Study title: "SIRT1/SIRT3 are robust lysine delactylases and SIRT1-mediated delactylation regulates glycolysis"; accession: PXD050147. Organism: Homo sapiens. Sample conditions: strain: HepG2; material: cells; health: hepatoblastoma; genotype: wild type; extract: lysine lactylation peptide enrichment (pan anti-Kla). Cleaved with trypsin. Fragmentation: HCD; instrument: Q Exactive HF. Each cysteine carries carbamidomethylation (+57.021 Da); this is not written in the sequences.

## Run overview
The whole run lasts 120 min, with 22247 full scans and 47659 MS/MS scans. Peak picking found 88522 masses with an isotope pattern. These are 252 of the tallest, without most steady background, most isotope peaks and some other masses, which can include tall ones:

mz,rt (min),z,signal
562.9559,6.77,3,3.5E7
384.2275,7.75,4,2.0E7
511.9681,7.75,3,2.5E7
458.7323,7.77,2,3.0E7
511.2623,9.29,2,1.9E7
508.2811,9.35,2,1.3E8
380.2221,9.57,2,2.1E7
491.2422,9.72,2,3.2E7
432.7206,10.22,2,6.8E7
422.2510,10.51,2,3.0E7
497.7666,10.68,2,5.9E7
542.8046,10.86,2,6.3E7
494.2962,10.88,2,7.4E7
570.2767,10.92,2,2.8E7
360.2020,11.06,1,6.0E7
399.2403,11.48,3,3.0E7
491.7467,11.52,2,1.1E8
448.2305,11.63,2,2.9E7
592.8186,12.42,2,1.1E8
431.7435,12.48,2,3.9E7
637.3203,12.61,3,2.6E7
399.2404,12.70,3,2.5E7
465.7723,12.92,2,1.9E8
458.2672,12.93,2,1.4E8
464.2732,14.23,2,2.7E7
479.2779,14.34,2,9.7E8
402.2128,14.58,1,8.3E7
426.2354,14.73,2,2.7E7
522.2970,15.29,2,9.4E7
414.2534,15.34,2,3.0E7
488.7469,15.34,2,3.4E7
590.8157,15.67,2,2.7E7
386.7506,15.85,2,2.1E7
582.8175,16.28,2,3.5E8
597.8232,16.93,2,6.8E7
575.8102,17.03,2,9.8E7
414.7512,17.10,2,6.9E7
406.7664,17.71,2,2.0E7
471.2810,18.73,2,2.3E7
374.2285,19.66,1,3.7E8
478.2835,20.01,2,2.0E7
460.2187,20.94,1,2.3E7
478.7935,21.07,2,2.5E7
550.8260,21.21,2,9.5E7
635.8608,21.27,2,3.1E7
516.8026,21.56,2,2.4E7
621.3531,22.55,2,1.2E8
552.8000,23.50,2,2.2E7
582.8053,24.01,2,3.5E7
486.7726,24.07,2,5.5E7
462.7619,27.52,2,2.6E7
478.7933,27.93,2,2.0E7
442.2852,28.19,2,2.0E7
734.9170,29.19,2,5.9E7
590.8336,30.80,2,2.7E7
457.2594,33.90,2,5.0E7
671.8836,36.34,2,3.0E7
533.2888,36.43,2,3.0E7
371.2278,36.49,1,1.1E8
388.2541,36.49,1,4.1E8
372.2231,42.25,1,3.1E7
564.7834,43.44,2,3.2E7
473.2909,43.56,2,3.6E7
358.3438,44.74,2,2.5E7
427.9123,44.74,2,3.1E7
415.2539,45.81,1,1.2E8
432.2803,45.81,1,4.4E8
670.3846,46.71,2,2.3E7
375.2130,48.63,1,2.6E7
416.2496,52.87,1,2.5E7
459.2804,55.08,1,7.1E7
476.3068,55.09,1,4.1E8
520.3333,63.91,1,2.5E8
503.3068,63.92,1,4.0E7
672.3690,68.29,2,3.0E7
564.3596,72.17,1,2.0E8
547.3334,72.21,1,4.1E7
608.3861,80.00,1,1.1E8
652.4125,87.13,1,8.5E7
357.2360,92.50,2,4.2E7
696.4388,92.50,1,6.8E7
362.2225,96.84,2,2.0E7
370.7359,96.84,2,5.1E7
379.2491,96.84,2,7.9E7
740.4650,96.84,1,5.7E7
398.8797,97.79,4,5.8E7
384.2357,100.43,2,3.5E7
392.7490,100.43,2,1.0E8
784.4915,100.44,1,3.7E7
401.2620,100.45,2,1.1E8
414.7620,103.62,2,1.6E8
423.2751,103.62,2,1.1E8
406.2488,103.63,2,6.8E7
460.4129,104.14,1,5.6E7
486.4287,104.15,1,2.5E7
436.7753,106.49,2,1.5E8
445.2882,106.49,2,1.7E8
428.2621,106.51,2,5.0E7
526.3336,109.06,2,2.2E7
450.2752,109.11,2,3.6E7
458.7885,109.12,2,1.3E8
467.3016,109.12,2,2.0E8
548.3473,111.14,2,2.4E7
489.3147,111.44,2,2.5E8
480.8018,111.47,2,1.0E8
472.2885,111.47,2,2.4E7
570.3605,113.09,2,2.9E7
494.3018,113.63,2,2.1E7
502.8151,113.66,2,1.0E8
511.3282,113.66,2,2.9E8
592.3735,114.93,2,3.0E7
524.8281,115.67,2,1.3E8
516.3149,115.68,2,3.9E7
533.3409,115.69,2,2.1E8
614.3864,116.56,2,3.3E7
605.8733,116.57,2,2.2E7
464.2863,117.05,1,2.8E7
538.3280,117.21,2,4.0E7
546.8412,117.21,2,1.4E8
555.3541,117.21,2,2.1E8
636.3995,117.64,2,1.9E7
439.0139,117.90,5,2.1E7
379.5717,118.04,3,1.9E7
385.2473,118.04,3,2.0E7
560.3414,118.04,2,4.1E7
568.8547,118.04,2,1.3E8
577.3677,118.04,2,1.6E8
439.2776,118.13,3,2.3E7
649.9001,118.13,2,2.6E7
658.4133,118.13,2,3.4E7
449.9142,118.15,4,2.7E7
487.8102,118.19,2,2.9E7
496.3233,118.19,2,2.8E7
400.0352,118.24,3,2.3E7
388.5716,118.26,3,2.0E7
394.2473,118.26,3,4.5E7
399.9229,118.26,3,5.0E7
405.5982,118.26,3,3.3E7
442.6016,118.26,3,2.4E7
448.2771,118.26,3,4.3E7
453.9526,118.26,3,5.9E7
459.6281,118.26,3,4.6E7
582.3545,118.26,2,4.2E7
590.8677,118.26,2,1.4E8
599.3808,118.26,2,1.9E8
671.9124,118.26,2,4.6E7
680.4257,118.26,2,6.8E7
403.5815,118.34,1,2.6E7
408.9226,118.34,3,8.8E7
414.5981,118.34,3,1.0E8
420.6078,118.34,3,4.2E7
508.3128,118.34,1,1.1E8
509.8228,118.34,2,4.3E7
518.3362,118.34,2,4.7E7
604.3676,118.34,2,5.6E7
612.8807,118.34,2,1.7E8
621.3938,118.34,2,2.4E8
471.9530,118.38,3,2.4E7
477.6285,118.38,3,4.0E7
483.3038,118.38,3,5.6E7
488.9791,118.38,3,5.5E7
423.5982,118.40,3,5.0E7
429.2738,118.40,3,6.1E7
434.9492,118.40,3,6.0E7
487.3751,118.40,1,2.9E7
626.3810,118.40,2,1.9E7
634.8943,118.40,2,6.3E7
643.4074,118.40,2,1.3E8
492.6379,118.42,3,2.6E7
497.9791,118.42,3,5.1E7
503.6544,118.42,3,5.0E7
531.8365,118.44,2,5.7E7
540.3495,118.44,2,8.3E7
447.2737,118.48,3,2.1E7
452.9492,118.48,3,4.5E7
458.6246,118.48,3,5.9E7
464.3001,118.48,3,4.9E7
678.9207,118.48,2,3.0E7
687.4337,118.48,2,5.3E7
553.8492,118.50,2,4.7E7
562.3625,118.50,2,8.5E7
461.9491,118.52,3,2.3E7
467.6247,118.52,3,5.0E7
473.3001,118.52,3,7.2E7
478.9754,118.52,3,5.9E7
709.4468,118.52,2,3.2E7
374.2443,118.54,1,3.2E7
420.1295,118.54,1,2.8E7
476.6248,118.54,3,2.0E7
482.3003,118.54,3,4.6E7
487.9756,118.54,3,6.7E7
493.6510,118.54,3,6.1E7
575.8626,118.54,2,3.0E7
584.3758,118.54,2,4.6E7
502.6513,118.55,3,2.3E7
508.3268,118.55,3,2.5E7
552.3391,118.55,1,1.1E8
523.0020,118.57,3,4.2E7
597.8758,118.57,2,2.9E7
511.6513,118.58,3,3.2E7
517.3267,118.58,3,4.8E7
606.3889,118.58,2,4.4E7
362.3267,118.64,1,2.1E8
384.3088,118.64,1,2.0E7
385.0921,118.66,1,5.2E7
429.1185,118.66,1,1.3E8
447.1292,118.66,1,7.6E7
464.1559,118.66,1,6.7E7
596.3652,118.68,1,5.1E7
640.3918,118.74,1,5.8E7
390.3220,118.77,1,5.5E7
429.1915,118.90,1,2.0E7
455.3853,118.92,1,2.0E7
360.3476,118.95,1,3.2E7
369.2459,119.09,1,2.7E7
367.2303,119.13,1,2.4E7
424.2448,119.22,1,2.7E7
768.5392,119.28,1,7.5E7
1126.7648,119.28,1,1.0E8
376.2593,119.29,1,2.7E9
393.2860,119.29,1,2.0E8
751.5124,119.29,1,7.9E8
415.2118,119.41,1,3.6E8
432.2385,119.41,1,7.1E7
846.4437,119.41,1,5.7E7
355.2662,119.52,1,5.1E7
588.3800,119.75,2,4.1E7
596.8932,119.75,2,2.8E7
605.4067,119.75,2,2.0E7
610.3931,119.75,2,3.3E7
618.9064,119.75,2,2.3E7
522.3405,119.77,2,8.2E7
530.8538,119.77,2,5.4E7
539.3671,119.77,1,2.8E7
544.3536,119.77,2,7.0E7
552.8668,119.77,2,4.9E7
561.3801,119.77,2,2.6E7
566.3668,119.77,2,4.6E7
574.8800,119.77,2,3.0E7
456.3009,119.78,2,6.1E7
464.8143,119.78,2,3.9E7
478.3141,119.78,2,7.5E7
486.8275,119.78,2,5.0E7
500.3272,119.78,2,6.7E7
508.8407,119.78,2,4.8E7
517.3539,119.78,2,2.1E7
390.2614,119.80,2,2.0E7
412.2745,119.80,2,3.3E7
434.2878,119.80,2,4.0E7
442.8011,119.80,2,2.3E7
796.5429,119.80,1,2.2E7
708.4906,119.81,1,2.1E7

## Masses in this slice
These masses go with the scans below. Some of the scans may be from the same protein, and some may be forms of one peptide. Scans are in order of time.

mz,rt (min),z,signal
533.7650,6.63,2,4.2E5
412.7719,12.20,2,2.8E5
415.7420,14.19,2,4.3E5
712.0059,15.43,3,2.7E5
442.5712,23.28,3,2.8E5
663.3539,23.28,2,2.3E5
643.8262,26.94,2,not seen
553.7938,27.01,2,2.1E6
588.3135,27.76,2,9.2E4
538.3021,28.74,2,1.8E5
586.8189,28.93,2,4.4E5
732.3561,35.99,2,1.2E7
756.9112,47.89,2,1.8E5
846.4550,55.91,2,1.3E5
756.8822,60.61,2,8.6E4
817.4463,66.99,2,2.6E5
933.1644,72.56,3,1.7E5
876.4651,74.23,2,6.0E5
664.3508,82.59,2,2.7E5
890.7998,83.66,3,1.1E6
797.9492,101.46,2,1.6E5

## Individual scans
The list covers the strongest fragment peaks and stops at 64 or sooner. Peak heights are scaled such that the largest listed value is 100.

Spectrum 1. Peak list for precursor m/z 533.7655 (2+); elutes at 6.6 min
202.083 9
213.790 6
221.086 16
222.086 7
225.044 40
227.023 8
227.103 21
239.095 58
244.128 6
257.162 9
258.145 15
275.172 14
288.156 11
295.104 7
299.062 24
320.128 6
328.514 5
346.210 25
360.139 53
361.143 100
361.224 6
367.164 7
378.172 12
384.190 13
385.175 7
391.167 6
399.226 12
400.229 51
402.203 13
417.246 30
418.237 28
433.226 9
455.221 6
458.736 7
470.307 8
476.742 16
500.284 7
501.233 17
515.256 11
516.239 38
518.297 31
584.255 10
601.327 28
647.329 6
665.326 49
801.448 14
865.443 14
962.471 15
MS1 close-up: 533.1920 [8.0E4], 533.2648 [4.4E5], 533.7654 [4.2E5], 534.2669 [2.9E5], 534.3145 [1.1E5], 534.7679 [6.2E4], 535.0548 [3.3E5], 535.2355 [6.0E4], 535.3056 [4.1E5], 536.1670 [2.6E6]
Peak labels:
y2 275.17
y3 346.21
y4 417.25
y5 518.30
y6 665.33
y7 865.44
y7++ 433.23
y8++ 476.74
b2 202.08
b3 402.20
y2-H2O 257.16
y2-NH3 258.15
y5-H2O 500.28
y6-CH4SO 601.33
y7-CH4SO 801.45
b3-H2O 384.19
b3-NH3 385.18
internal-TAA 244.13
internal-M(+15.99)TA 320.13
internal-M(+15.99)TAA 391.17
Best hit: NSK(+72.02)M(+15.99)TAAQK (confidence 90%)
Protein: Ribonuclease H2 subunit B (RNASEH2B, Q5TBB1)

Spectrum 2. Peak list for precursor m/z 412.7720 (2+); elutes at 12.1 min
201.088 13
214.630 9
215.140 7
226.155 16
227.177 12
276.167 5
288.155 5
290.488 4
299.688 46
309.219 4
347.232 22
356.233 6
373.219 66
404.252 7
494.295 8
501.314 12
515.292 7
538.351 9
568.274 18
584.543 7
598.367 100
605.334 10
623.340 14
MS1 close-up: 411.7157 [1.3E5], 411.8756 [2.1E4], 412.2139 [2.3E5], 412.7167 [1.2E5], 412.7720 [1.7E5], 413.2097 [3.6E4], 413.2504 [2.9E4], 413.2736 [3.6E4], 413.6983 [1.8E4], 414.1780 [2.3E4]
Peak labels:
y2 276.17
y3 373.22
y4 501.31
y5 598.37
y5++ 299.69
y6++ 356.23
b2 227.18
internal-PK 226.16
Best hit: ILPKPTR (confidence 90%)
Protein: Small ribosomal subunit protein eS7 (RPS7, P62081)

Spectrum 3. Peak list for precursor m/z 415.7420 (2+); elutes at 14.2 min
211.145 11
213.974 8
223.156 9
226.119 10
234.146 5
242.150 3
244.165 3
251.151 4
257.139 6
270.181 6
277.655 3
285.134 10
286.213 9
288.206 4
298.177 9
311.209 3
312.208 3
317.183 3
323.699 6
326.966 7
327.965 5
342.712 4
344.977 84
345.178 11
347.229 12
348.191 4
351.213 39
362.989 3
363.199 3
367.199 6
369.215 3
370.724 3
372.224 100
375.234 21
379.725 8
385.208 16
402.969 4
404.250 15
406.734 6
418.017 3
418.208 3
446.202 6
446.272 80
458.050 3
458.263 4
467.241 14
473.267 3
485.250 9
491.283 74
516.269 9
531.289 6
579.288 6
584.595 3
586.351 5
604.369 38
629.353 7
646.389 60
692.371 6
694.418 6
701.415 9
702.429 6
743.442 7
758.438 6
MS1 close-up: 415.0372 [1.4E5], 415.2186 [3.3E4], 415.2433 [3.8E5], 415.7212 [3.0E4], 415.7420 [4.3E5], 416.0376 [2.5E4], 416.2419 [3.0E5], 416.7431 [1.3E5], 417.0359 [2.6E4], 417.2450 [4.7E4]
Peak labels:
y2 288.21
y3 375.23
y4 446.27
y5 646.39
y5++ 323.70
y6 743.44
y6++ 372.22
b3 385.21
b3-H2O 367.20
p-H2O++ 406.73
internal-PK(+72.02)A 369.22
Best hit: SPK(+72.02)ASLR (confidence 75%)
Protein: Septin-9 (SEPTIN9, Q9UHD8), if the peptide is right

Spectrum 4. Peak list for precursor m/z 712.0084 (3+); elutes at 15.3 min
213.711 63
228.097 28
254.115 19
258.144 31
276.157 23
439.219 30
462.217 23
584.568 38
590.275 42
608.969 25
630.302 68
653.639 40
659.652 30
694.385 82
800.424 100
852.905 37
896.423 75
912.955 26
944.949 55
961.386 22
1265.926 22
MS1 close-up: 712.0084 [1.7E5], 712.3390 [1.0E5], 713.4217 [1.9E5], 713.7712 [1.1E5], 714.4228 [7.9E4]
Peak labels:
y2 276.16
y4 462.22
y6 590.28
y8 800.42
y16++ 852.91
y17++ 896.42
y18++ 944.95
y18+++ 630.30
y2-H2O 258.14
y18-CH4SO++ 912.96
b3-H2O 228.10
Best hit: ASSPSGK(+72.02)M(+15.99)GGEEKPIGAGEEK (confidence 25%); else ASSPSGKM(+15.99)GGEEK(+72.02)PIGAGEEK (confidence 15%)
Protein: Threonine--tRNA ligase 1, cytoplasmic (TARS1, P26639), if the peptide is right

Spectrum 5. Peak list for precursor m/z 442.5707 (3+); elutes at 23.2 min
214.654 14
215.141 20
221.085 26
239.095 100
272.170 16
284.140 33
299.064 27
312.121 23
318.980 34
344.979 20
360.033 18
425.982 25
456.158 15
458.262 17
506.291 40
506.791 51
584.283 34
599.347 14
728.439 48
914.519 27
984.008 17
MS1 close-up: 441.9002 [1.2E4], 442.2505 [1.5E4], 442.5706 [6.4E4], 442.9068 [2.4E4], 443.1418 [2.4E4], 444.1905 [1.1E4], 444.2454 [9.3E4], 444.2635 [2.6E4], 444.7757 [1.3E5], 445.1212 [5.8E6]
Peak labels:
y2 272.17
y6 728.44
y7 914.52
y8++ 506.29
Best hit: AGGEPWGAK(+72.02)KPR (confidence 20%); else AGGEPWGAKK(+72.02)PR (confidence 15%)
Protein: Cell cycle and apoptosis regulator protein 2 (CCAR2, Q8N163), if the peptide is right

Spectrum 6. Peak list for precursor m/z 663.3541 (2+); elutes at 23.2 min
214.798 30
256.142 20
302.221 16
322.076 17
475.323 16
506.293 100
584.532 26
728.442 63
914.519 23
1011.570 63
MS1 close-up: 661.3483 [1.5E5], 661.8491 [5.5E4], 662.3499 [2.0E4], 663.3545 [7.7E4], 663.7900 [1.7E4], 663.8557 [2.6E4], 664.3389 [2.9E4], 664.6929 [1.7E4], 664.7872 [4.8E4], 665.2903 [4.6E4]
Peak labels:
y6 728.44
y7 914.52
y8 1011.57
y8++ 506.29
Best hit: AGGEPWGAK(+72.02)KPR (confidence 20%); else AGGEPWGAKK(+72.02)PR (confidence 20%)
Protein: Cell cycle and apoptosis regulator protein 2 (CCAR2, Q8N163), if the peptide is right

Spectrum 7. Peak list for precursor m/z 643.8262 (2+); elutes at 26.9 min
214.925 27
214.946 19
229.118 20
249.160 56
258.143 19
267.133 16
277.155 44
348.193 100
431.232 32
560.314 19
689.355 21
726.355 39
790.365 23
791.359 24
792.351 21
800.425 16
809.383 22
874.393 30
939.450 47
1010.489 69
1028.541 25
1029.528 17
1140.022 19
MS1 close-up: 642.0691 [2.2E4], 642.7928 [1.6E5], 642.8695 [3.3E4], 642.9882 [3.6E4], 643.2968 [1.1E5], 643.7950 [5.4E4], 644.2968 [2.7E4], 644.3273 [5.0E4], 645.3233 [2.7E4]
Peak labels:
y4 560.31
y5 689.36
y7 939.45
y8 1010.49
b2 277.16
b3 348.19
a2 249.16
Best hit: LYASYEK(+72.02)QGR (confidence 40%)
Protein: Ribonucleoside-diphosphate reductase large subunit (RRM1, P23921), if the peptide is right

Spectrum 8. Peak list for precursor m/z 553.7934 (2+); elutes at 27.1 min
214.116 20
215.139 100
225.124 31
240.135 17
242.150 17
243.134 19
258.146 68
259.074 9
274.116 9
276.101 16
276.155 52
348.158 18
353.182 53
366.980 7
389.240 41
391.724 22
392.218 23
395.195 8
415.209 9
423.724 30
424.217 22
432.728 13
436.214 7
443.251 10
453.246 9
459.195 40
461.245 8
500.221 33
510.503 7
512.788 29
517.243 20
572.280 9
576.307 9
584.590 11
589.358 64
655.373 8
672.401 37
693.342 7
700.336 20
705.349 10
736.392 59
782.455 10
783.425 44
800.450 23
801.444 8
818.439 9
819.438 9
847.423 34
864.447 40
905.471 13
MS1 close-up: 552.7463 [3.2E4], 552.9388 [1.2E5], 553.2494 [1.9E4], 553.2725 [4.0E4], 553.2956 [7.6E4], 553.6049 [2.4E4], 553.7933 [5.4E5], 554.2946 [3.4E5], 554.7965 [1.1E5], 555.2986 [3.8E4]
Peak labels:
y2 276.16
y3 389.24
y4 589.36
y5 736.39
y6 864.45
y6++ 432.73
b2 243.13
y2-H2O 258.15
y6-CH4SO 800.45
y6-NH3 847.42
y6-H2O++ 423.72
y6-NH3++ 424.22
b2-H2O 225.12
b3-H2O 353.18
b4-H2O 500.22
b5-H2O 700.34
a2 215.14
internal-LQ 242.15
internal-QM(+15.99) 276.10
internal-M(+15.99)K(+72.02) 348.16
internal-K(+72.02)LE 443.25
internal-M(+15.99)K(+72.02)L 461.25
Best hit: ELQM(+15.99)K(+72.02)LEK (confidence 75%)
Protein: Protein FAM50A (FAM50A, Q14320), if the peptide is right

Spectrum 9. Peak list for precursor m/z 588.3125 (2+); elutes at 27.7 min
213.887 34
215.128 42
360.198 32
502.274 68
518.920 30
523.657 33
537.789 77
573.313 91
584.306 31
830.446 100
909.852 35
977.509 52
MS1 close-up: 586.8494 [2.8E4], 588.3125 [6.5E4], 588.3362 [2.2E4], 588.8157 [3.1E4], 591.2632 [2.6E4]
Peak labels:
y3 360.20
y5 502.27
y6 573.31
y8 830.45
y9 977.51
y10++ 537.79
Best hit: TPFGK(+72.02)AAAGQR (confidence 90%)
Protein: Spindlin-3 (SPIN3, Q5JUX0)

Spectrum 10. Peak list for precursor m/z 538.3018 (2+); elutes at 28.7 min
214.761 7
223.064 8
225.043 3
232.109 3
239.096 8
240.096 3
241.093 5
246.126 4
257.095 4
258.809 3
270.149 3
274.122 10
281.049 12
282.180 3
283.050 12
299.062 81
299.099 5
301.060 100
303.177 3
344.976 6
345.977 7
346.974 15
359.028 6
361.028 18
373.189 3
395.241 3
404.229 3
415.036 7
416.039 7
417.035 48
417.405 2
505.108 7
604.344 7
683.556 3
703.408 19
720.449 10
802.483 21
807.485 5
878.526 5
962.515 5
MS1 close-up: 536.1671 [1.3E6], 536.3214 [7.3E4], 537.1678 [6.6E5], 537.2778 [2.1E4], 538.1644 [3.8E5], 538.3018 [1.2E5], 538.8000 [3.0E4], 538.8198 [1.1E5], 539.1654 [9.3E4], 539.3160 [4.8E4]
Peak labels:
y2 303.18
y3 404.23
y4 604.34
y5 703.41
y6 802.48
y7 962.52
b2 274.12
b3 373.19
a2 246.13
Best hit: LCVVK(+72.02)TQR (confidence 75%)
Protein: WD repeat-containing protein 70 (WDR70, Q9NW82), if the peptide is right

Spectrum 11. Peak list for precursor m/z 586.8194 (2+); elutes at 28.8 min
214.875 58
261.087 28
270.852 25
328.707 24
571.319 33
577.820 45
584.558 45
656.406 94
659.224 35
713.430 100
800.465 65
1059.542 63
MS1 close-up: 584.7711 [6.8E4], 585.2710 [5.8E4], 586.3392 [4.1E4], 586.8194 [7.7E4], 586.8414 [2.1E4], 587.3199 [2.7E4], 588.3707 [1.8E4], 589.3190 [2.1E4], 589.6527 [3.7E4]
Peak labels:
y5 656.41
y5++ 328.71
y6 713.43
y7 800.47
y10 1059.54
p-H2O++ 577.82
Best hit: LGDSSGPALK(+72.02)R (confidence 40%)
Protein: Septin-9 (SEPTIN9, Q9UHD8), if the peptide is right

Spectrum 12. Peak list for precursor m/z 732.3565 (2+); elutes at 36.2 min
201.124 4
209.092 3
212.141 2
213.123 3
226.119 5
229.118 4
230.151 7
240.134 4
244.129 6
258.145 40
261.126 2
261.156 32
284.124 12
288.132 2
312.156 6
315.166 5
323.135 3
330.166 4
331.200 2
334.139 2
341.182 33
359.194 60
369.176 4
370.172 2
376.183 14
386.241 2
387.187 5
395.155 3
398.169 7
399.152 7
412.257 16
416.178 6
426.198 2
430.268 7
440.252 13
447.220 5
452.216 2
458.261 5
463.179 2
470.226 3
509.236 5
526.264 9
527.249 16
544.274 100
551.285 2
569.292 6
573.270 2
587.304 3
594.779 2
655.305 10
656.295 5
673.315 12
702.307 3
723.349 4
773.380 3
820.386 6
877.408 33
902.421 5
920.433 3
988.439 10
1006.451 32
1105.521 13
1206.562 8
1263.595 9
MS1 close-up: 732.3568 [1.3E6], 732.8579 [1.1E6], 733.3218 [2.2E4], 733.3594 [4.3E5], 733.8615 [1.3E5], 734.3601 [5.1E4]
Peak labels:
y2 261.16
y3 376.18
y4 447.22
y5 544.27
y6 673.32
y7 820.39
y8 877.41
y9 1006.45
y10 1105.52
y11 1206.56
y12 1263.60
b2 258.15
b3 359.19
b4 458.26
b5 587.30
b8 920.43
y2-NH3 244.13
y5-H2O 526.26
y5-NH3 527.25
y6-H2O 655.31
y6-NH3 656.30
y9-H2O 988.44
y11-H2O++ 594.78
b2-H2O 240.13
b3-H2O 341.18
b4-H2O 440.25
b5-H2O 569.29
b7-H2O 773.38
b8-H2O 902.42
a2 230.15
a3 331.20
a4 430.27
p-H2O++ 723.35
internal-TV 201.12
internal-VE 229.12
internal-PAD 284.12
internal-TVE-H2O 312.16
internal-TVE 330.17
internal-EGF 334.14
internal-GTVE 387.19
internal-PADN 398.17
Best hit: K(+72.02)GTVEGFEPADNK (confidence 90%)
Protein: Signal recognition particle 14 kDa protein (SRP14, P37108)

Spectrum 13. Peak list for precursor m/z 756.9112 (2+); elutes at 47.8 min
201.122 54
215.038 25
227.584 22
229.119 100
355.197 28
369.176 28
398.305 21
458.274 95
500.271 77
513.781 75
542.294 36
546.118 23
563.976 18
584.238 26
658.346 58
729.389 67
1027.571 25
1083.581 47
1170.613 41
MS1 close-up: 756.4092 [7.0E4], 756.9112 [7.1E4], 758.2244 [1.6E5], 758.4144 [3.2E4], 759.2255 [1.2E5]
Peak labels:
y4 458.27
y6 658.35
y7 729.39
y9++ 513.78
y10 1083.58
y10++ 542.29
y11 1170.61
b2 229.12
a2 201.12
internal-GPK(+72.02) 355.20
internal-AAEP 369.18
Best hit: VELSGPK(+72.02)AAEPVSR as its M+1 isotope (confidence 90%)
Protein: Septin-9 (SEPTIN9, Q9UHD8)

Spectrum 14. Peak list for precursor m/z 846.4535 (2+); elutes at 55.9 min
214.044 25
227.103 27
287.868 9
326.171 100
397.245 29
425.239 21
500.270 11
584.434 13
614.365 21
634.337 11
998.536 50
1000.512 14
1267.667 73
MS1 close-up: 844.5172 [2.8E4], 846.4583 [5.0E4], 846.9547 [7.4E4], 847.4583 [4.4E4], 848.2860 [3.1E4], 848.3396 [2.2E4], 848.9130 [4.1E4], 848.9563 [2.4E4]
Peak labels:
y5 614.37
y9 998.54
y12 1267.67
y12++ 634.34
b3 326.17
b4 425.24
a4 397.25
internal-PE 227.10
Best hit: VPEVPTAPATDAAPK(+72.02)R (confidence 35%)
Protein: Septin-9 (SEPTIN9, Q9UHD8), if the peptide is right

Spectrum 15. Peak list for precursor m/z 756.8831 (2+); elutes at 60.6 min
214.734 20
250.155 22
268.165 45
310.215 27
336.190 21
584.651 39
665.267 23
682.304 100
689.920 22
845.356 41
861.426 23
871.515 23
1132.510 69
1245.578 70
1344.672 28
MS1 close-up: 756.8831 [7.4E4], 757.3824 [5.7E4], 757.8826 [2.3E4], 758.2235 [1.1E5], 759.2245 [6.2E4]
Peak labels:
y5 682.30
y6 845.36
y8 1132.51
y9 1245.58
y10 1344.67
b3 268.17
y5-NH3 665.27
b3-H2O 250.16
internal-PVL 310.22
Best hit: APVLSK(+72.02)YPYSCR (confidence 40%)
Protein: Leucine zipper protein 1 (LUZP1, Q86V48), if the peptide is right

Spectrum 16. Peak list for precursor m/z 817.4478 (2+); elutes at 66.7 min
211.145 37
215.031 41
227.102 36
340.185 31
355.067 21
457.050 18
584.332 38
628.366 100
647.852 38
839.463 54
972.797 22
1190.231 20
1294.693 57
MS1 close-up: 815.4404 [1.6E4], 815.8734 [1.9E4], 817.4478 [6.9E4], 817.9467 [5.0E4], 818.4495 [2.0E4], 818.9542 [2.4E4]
Peak labels:
y5 628.37
y7 839.46
y12 1294.69
y12++ 647.85
b2 211.15
b3 340.19
internal-PE 227.10
Best hit: LPEPSASLPNPPSK(+72.02)K (confidence 35%)
Protein: Ribonuclease H2 subunit B (RNASEH2B, Q5TBB1), if the peptide is right

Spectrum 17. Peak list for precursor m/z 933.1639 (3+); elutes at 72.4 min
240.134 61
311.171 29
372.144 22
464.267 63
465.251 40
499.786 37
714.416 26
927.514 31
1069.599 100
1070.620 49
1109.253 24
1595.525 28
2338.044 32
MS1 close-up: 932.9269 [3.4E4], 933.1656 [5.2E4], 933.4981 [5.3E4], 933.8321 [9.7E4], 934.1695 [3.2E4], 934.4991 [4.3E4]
Peak labels:
b7 714.42
b10++ 464.27
b11++ 499.79
b12 1069.60
internal-AAP 240.13
internal-AAAP 311.17
Best hit: K(+72.02)TKAAAAAAAAAPAAAATAPTTAATTAATAAQ (confidence 25%); else KTK(+72.02)AAAAAAAAAPAAAATAPTTAATTAATAAQ (confidence 10%)
Protein: Signal recognition particle 14 kDa protein (SRP14, P37108), if the peptide is right

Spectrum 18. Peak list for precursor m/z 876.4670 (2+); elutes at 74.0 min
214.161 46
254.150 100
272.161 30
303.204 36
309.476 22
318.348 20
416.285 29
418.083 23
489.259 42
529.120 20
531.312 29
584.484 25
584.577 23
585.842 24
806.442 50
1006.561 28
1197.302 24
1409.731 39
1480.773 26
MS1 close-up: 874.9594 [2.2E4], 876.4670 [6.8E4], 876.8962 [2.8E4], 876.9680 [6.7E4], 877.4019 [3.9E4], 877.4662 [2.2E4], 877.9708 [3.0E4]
Peak labels:
y3 303.20
y4 416.29
y5 531.31
y7 806.44
y8 1006.56
y12 1409.73
y13 1480.77
b3 272.16
b3-H2O 254.15
Best hit: ATVASSTQK(+72.02)FQDLGVK (confidence 40%)
Protein: Septin-9 (SEPTIN9, Q9UHD8), if the peptide is right

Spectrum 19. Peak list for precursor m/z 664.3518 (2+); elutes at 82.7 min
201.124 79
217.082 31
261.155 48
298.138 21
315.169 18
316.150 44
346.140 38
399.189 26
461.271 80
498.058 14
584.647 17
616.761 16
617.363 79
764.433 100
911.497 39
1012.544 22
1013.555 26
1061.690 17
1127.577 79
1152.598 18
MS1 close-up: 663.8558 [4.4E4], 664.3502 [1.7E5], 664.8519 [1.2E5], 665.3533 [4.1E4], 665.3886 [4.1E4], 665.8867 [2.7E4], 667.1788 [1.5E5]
Peak labels:
y2 261.16
y3 461.27
y5 617.36
y6 764.43
y7 911.50
y8 1012.54
y9 1127.58
b2 201.12
b3 316.15
b3-H2O 298.14
b4-H2O 399.19
internal-DT 217.08
y8 isotope 1013.56
Best hit: SIDTFFGVK(+72.02)NK (confidence 90%)
Protein: Ribonuclease H2 subunit B (RNASEH2B, Q5TBB1)

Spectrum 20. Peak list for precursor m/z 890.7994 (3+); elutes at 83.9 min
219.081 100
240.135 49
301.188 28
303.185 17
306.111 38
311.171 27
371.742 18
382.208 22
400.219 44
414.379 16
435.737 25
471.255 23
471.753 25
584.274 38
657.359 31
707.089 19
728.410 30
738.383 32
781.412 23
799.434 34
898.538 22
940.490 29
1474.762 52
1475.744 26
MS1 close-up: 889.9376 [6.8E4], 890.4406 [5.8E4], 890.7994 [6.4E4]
Peak labels:
b7 657.36
b9 799.43
b9++ 400.22
b10++ 435.74
b11++ 471.26
b9-H2O 781.41
internal-AAP 240.14
internal-AAAP 311.17
internal-PAAAA 382.21
b11++ isotope 471.75
Best hit: TK(+72.02)AAAAAAAAAPAAAATAPTTAATTAATAAQ as its M+1 isotope (confidence 40%)
Protein: Signal recognition particle 14 kDa protein (SRP14, P37108), if the peptide is right

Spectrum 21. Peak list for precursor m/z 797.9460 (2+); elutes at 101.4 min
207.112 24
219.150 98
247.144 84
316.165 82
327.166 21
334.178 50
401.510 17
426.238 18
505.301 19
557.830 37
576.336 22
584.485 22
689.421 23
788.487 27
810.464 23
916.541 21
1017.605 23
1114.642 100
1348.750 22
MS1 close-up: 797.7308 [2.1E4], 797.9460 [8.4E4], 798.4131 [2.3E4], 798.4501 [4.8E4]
Peak labels:
y4 505.30
y5 576.34
y6 689.42
y7 788.49
y8 916.54
y9 1017.61
y10 1114.64
y10++ 557.83
y12 1348.75
b2 247.14
b3 334.18
b3-H2O 316.17
a2 219.15
internal-PTQ 327.17
internal-PTQV 426.24
Best hit: FVSFPTQVLAK(+72.02)ASK (confidence 85%)
Protein: Adenosine 3'-phospho 5'-phosphosulfate transporter 1 (SLC35B2, Q8TB61)

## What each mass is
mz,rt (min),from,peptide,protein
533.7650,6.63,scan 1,NSK(+72.02)M(+15.99)TAAQK,RNASEH2B
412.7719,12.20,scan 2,ILPKPTR,RPS7
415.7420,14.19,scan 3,SPK(+72.02)ASLR (uncertain),"SEPTIN9, if the peptide is right"
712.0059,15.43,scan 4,ASSPSGK(+72.02)M(+15.99)GGEEKPIGAGEEK (only a guess),"TARS1, if the peptide is right"
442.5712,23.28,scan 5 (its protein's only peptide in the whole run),AGGEPWGAK(+72.02)KPR (only a guess),"CCAR2, if the peptide is right (rests on one peptide)"
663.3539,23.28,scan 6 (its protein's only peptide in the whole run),AGGEPWGAK(+72.02)KPR (only a guess),"CCAR2, if the peptide is right (rests on one peptide)"
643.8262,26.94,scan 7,LYASYEK(+72.02)QGR (only a guess),"RRM1, if the peptide is right"
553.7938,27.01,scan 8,ELQM(+15.99)K(+72.02)LEK (uncertain),"FAM50A, if the peptide is right"
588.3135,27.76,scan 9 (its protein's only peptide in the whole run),TPFGK(+72.02)AAAGQR,SPIN3 (rests on one peptide)
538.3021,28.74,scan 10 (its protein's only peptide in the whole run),LCVVK(+72.02)TQR (uncertain),"WDR70, if the peptide is right (rests on one peptide)"
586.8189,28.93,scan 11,LGDSSGPALK(+72.02)R (only a guess),"SEPTIN9, if the peptide is right"
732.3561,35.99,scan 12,K(+72.02)GTVEGFEPADNK,SRP14
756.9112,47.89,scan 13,VELSGPK(+72.02)AAEPVSR as its M+1 isotope,SEPTIN9
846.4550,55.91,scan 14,VPEVPTAPATDAAPK(+72.02)R (only a guess),"SEPTIN9, if the peptide is right"
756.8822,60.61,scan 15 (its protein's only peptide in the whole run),APVLSK(+72.02)YPYSCR (only a guess),"LUZP1, if the peptide is right (rests on one peptide)"
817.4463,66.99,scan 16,LPEPSASLPNPPSK(+72.02)K (only a guess),"RNASEH2B, if the peptide is right"
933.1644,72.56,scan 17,K(+72.02)TKAAAAAAAAAPAAAATAPTTAATTAATAAQ (only a guess),"SRP14, if the peptide is right"
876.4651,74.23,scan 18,ATVASSTQK(+72.02)FQDLGVK (only a guess),"SEPTIN9, if the peptide is right"
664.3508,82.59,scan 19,SIDTFFGVK(+72.02)NK,RNASEH2B
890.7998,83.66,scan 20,TK(+72.02)AAAAAAAAAPAAAATAPTTAATTAATAAQ as its M+1 isotope (only a guess),"SRP14, if the peptide is right"
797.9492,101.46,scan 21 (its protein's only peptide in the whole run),FVSFPTQVLAK(+72.02)ASK,SLC35B2 (rests on one peptide)

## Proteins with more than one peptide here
- Scans 1 and 19: 2 peptides of Ribonuclease H2 subunit B (RNASEH2B, Q5TBB1). These scans cover residues 276-284 and 296-306 of its 312 residues. Scan 16 may belong here too.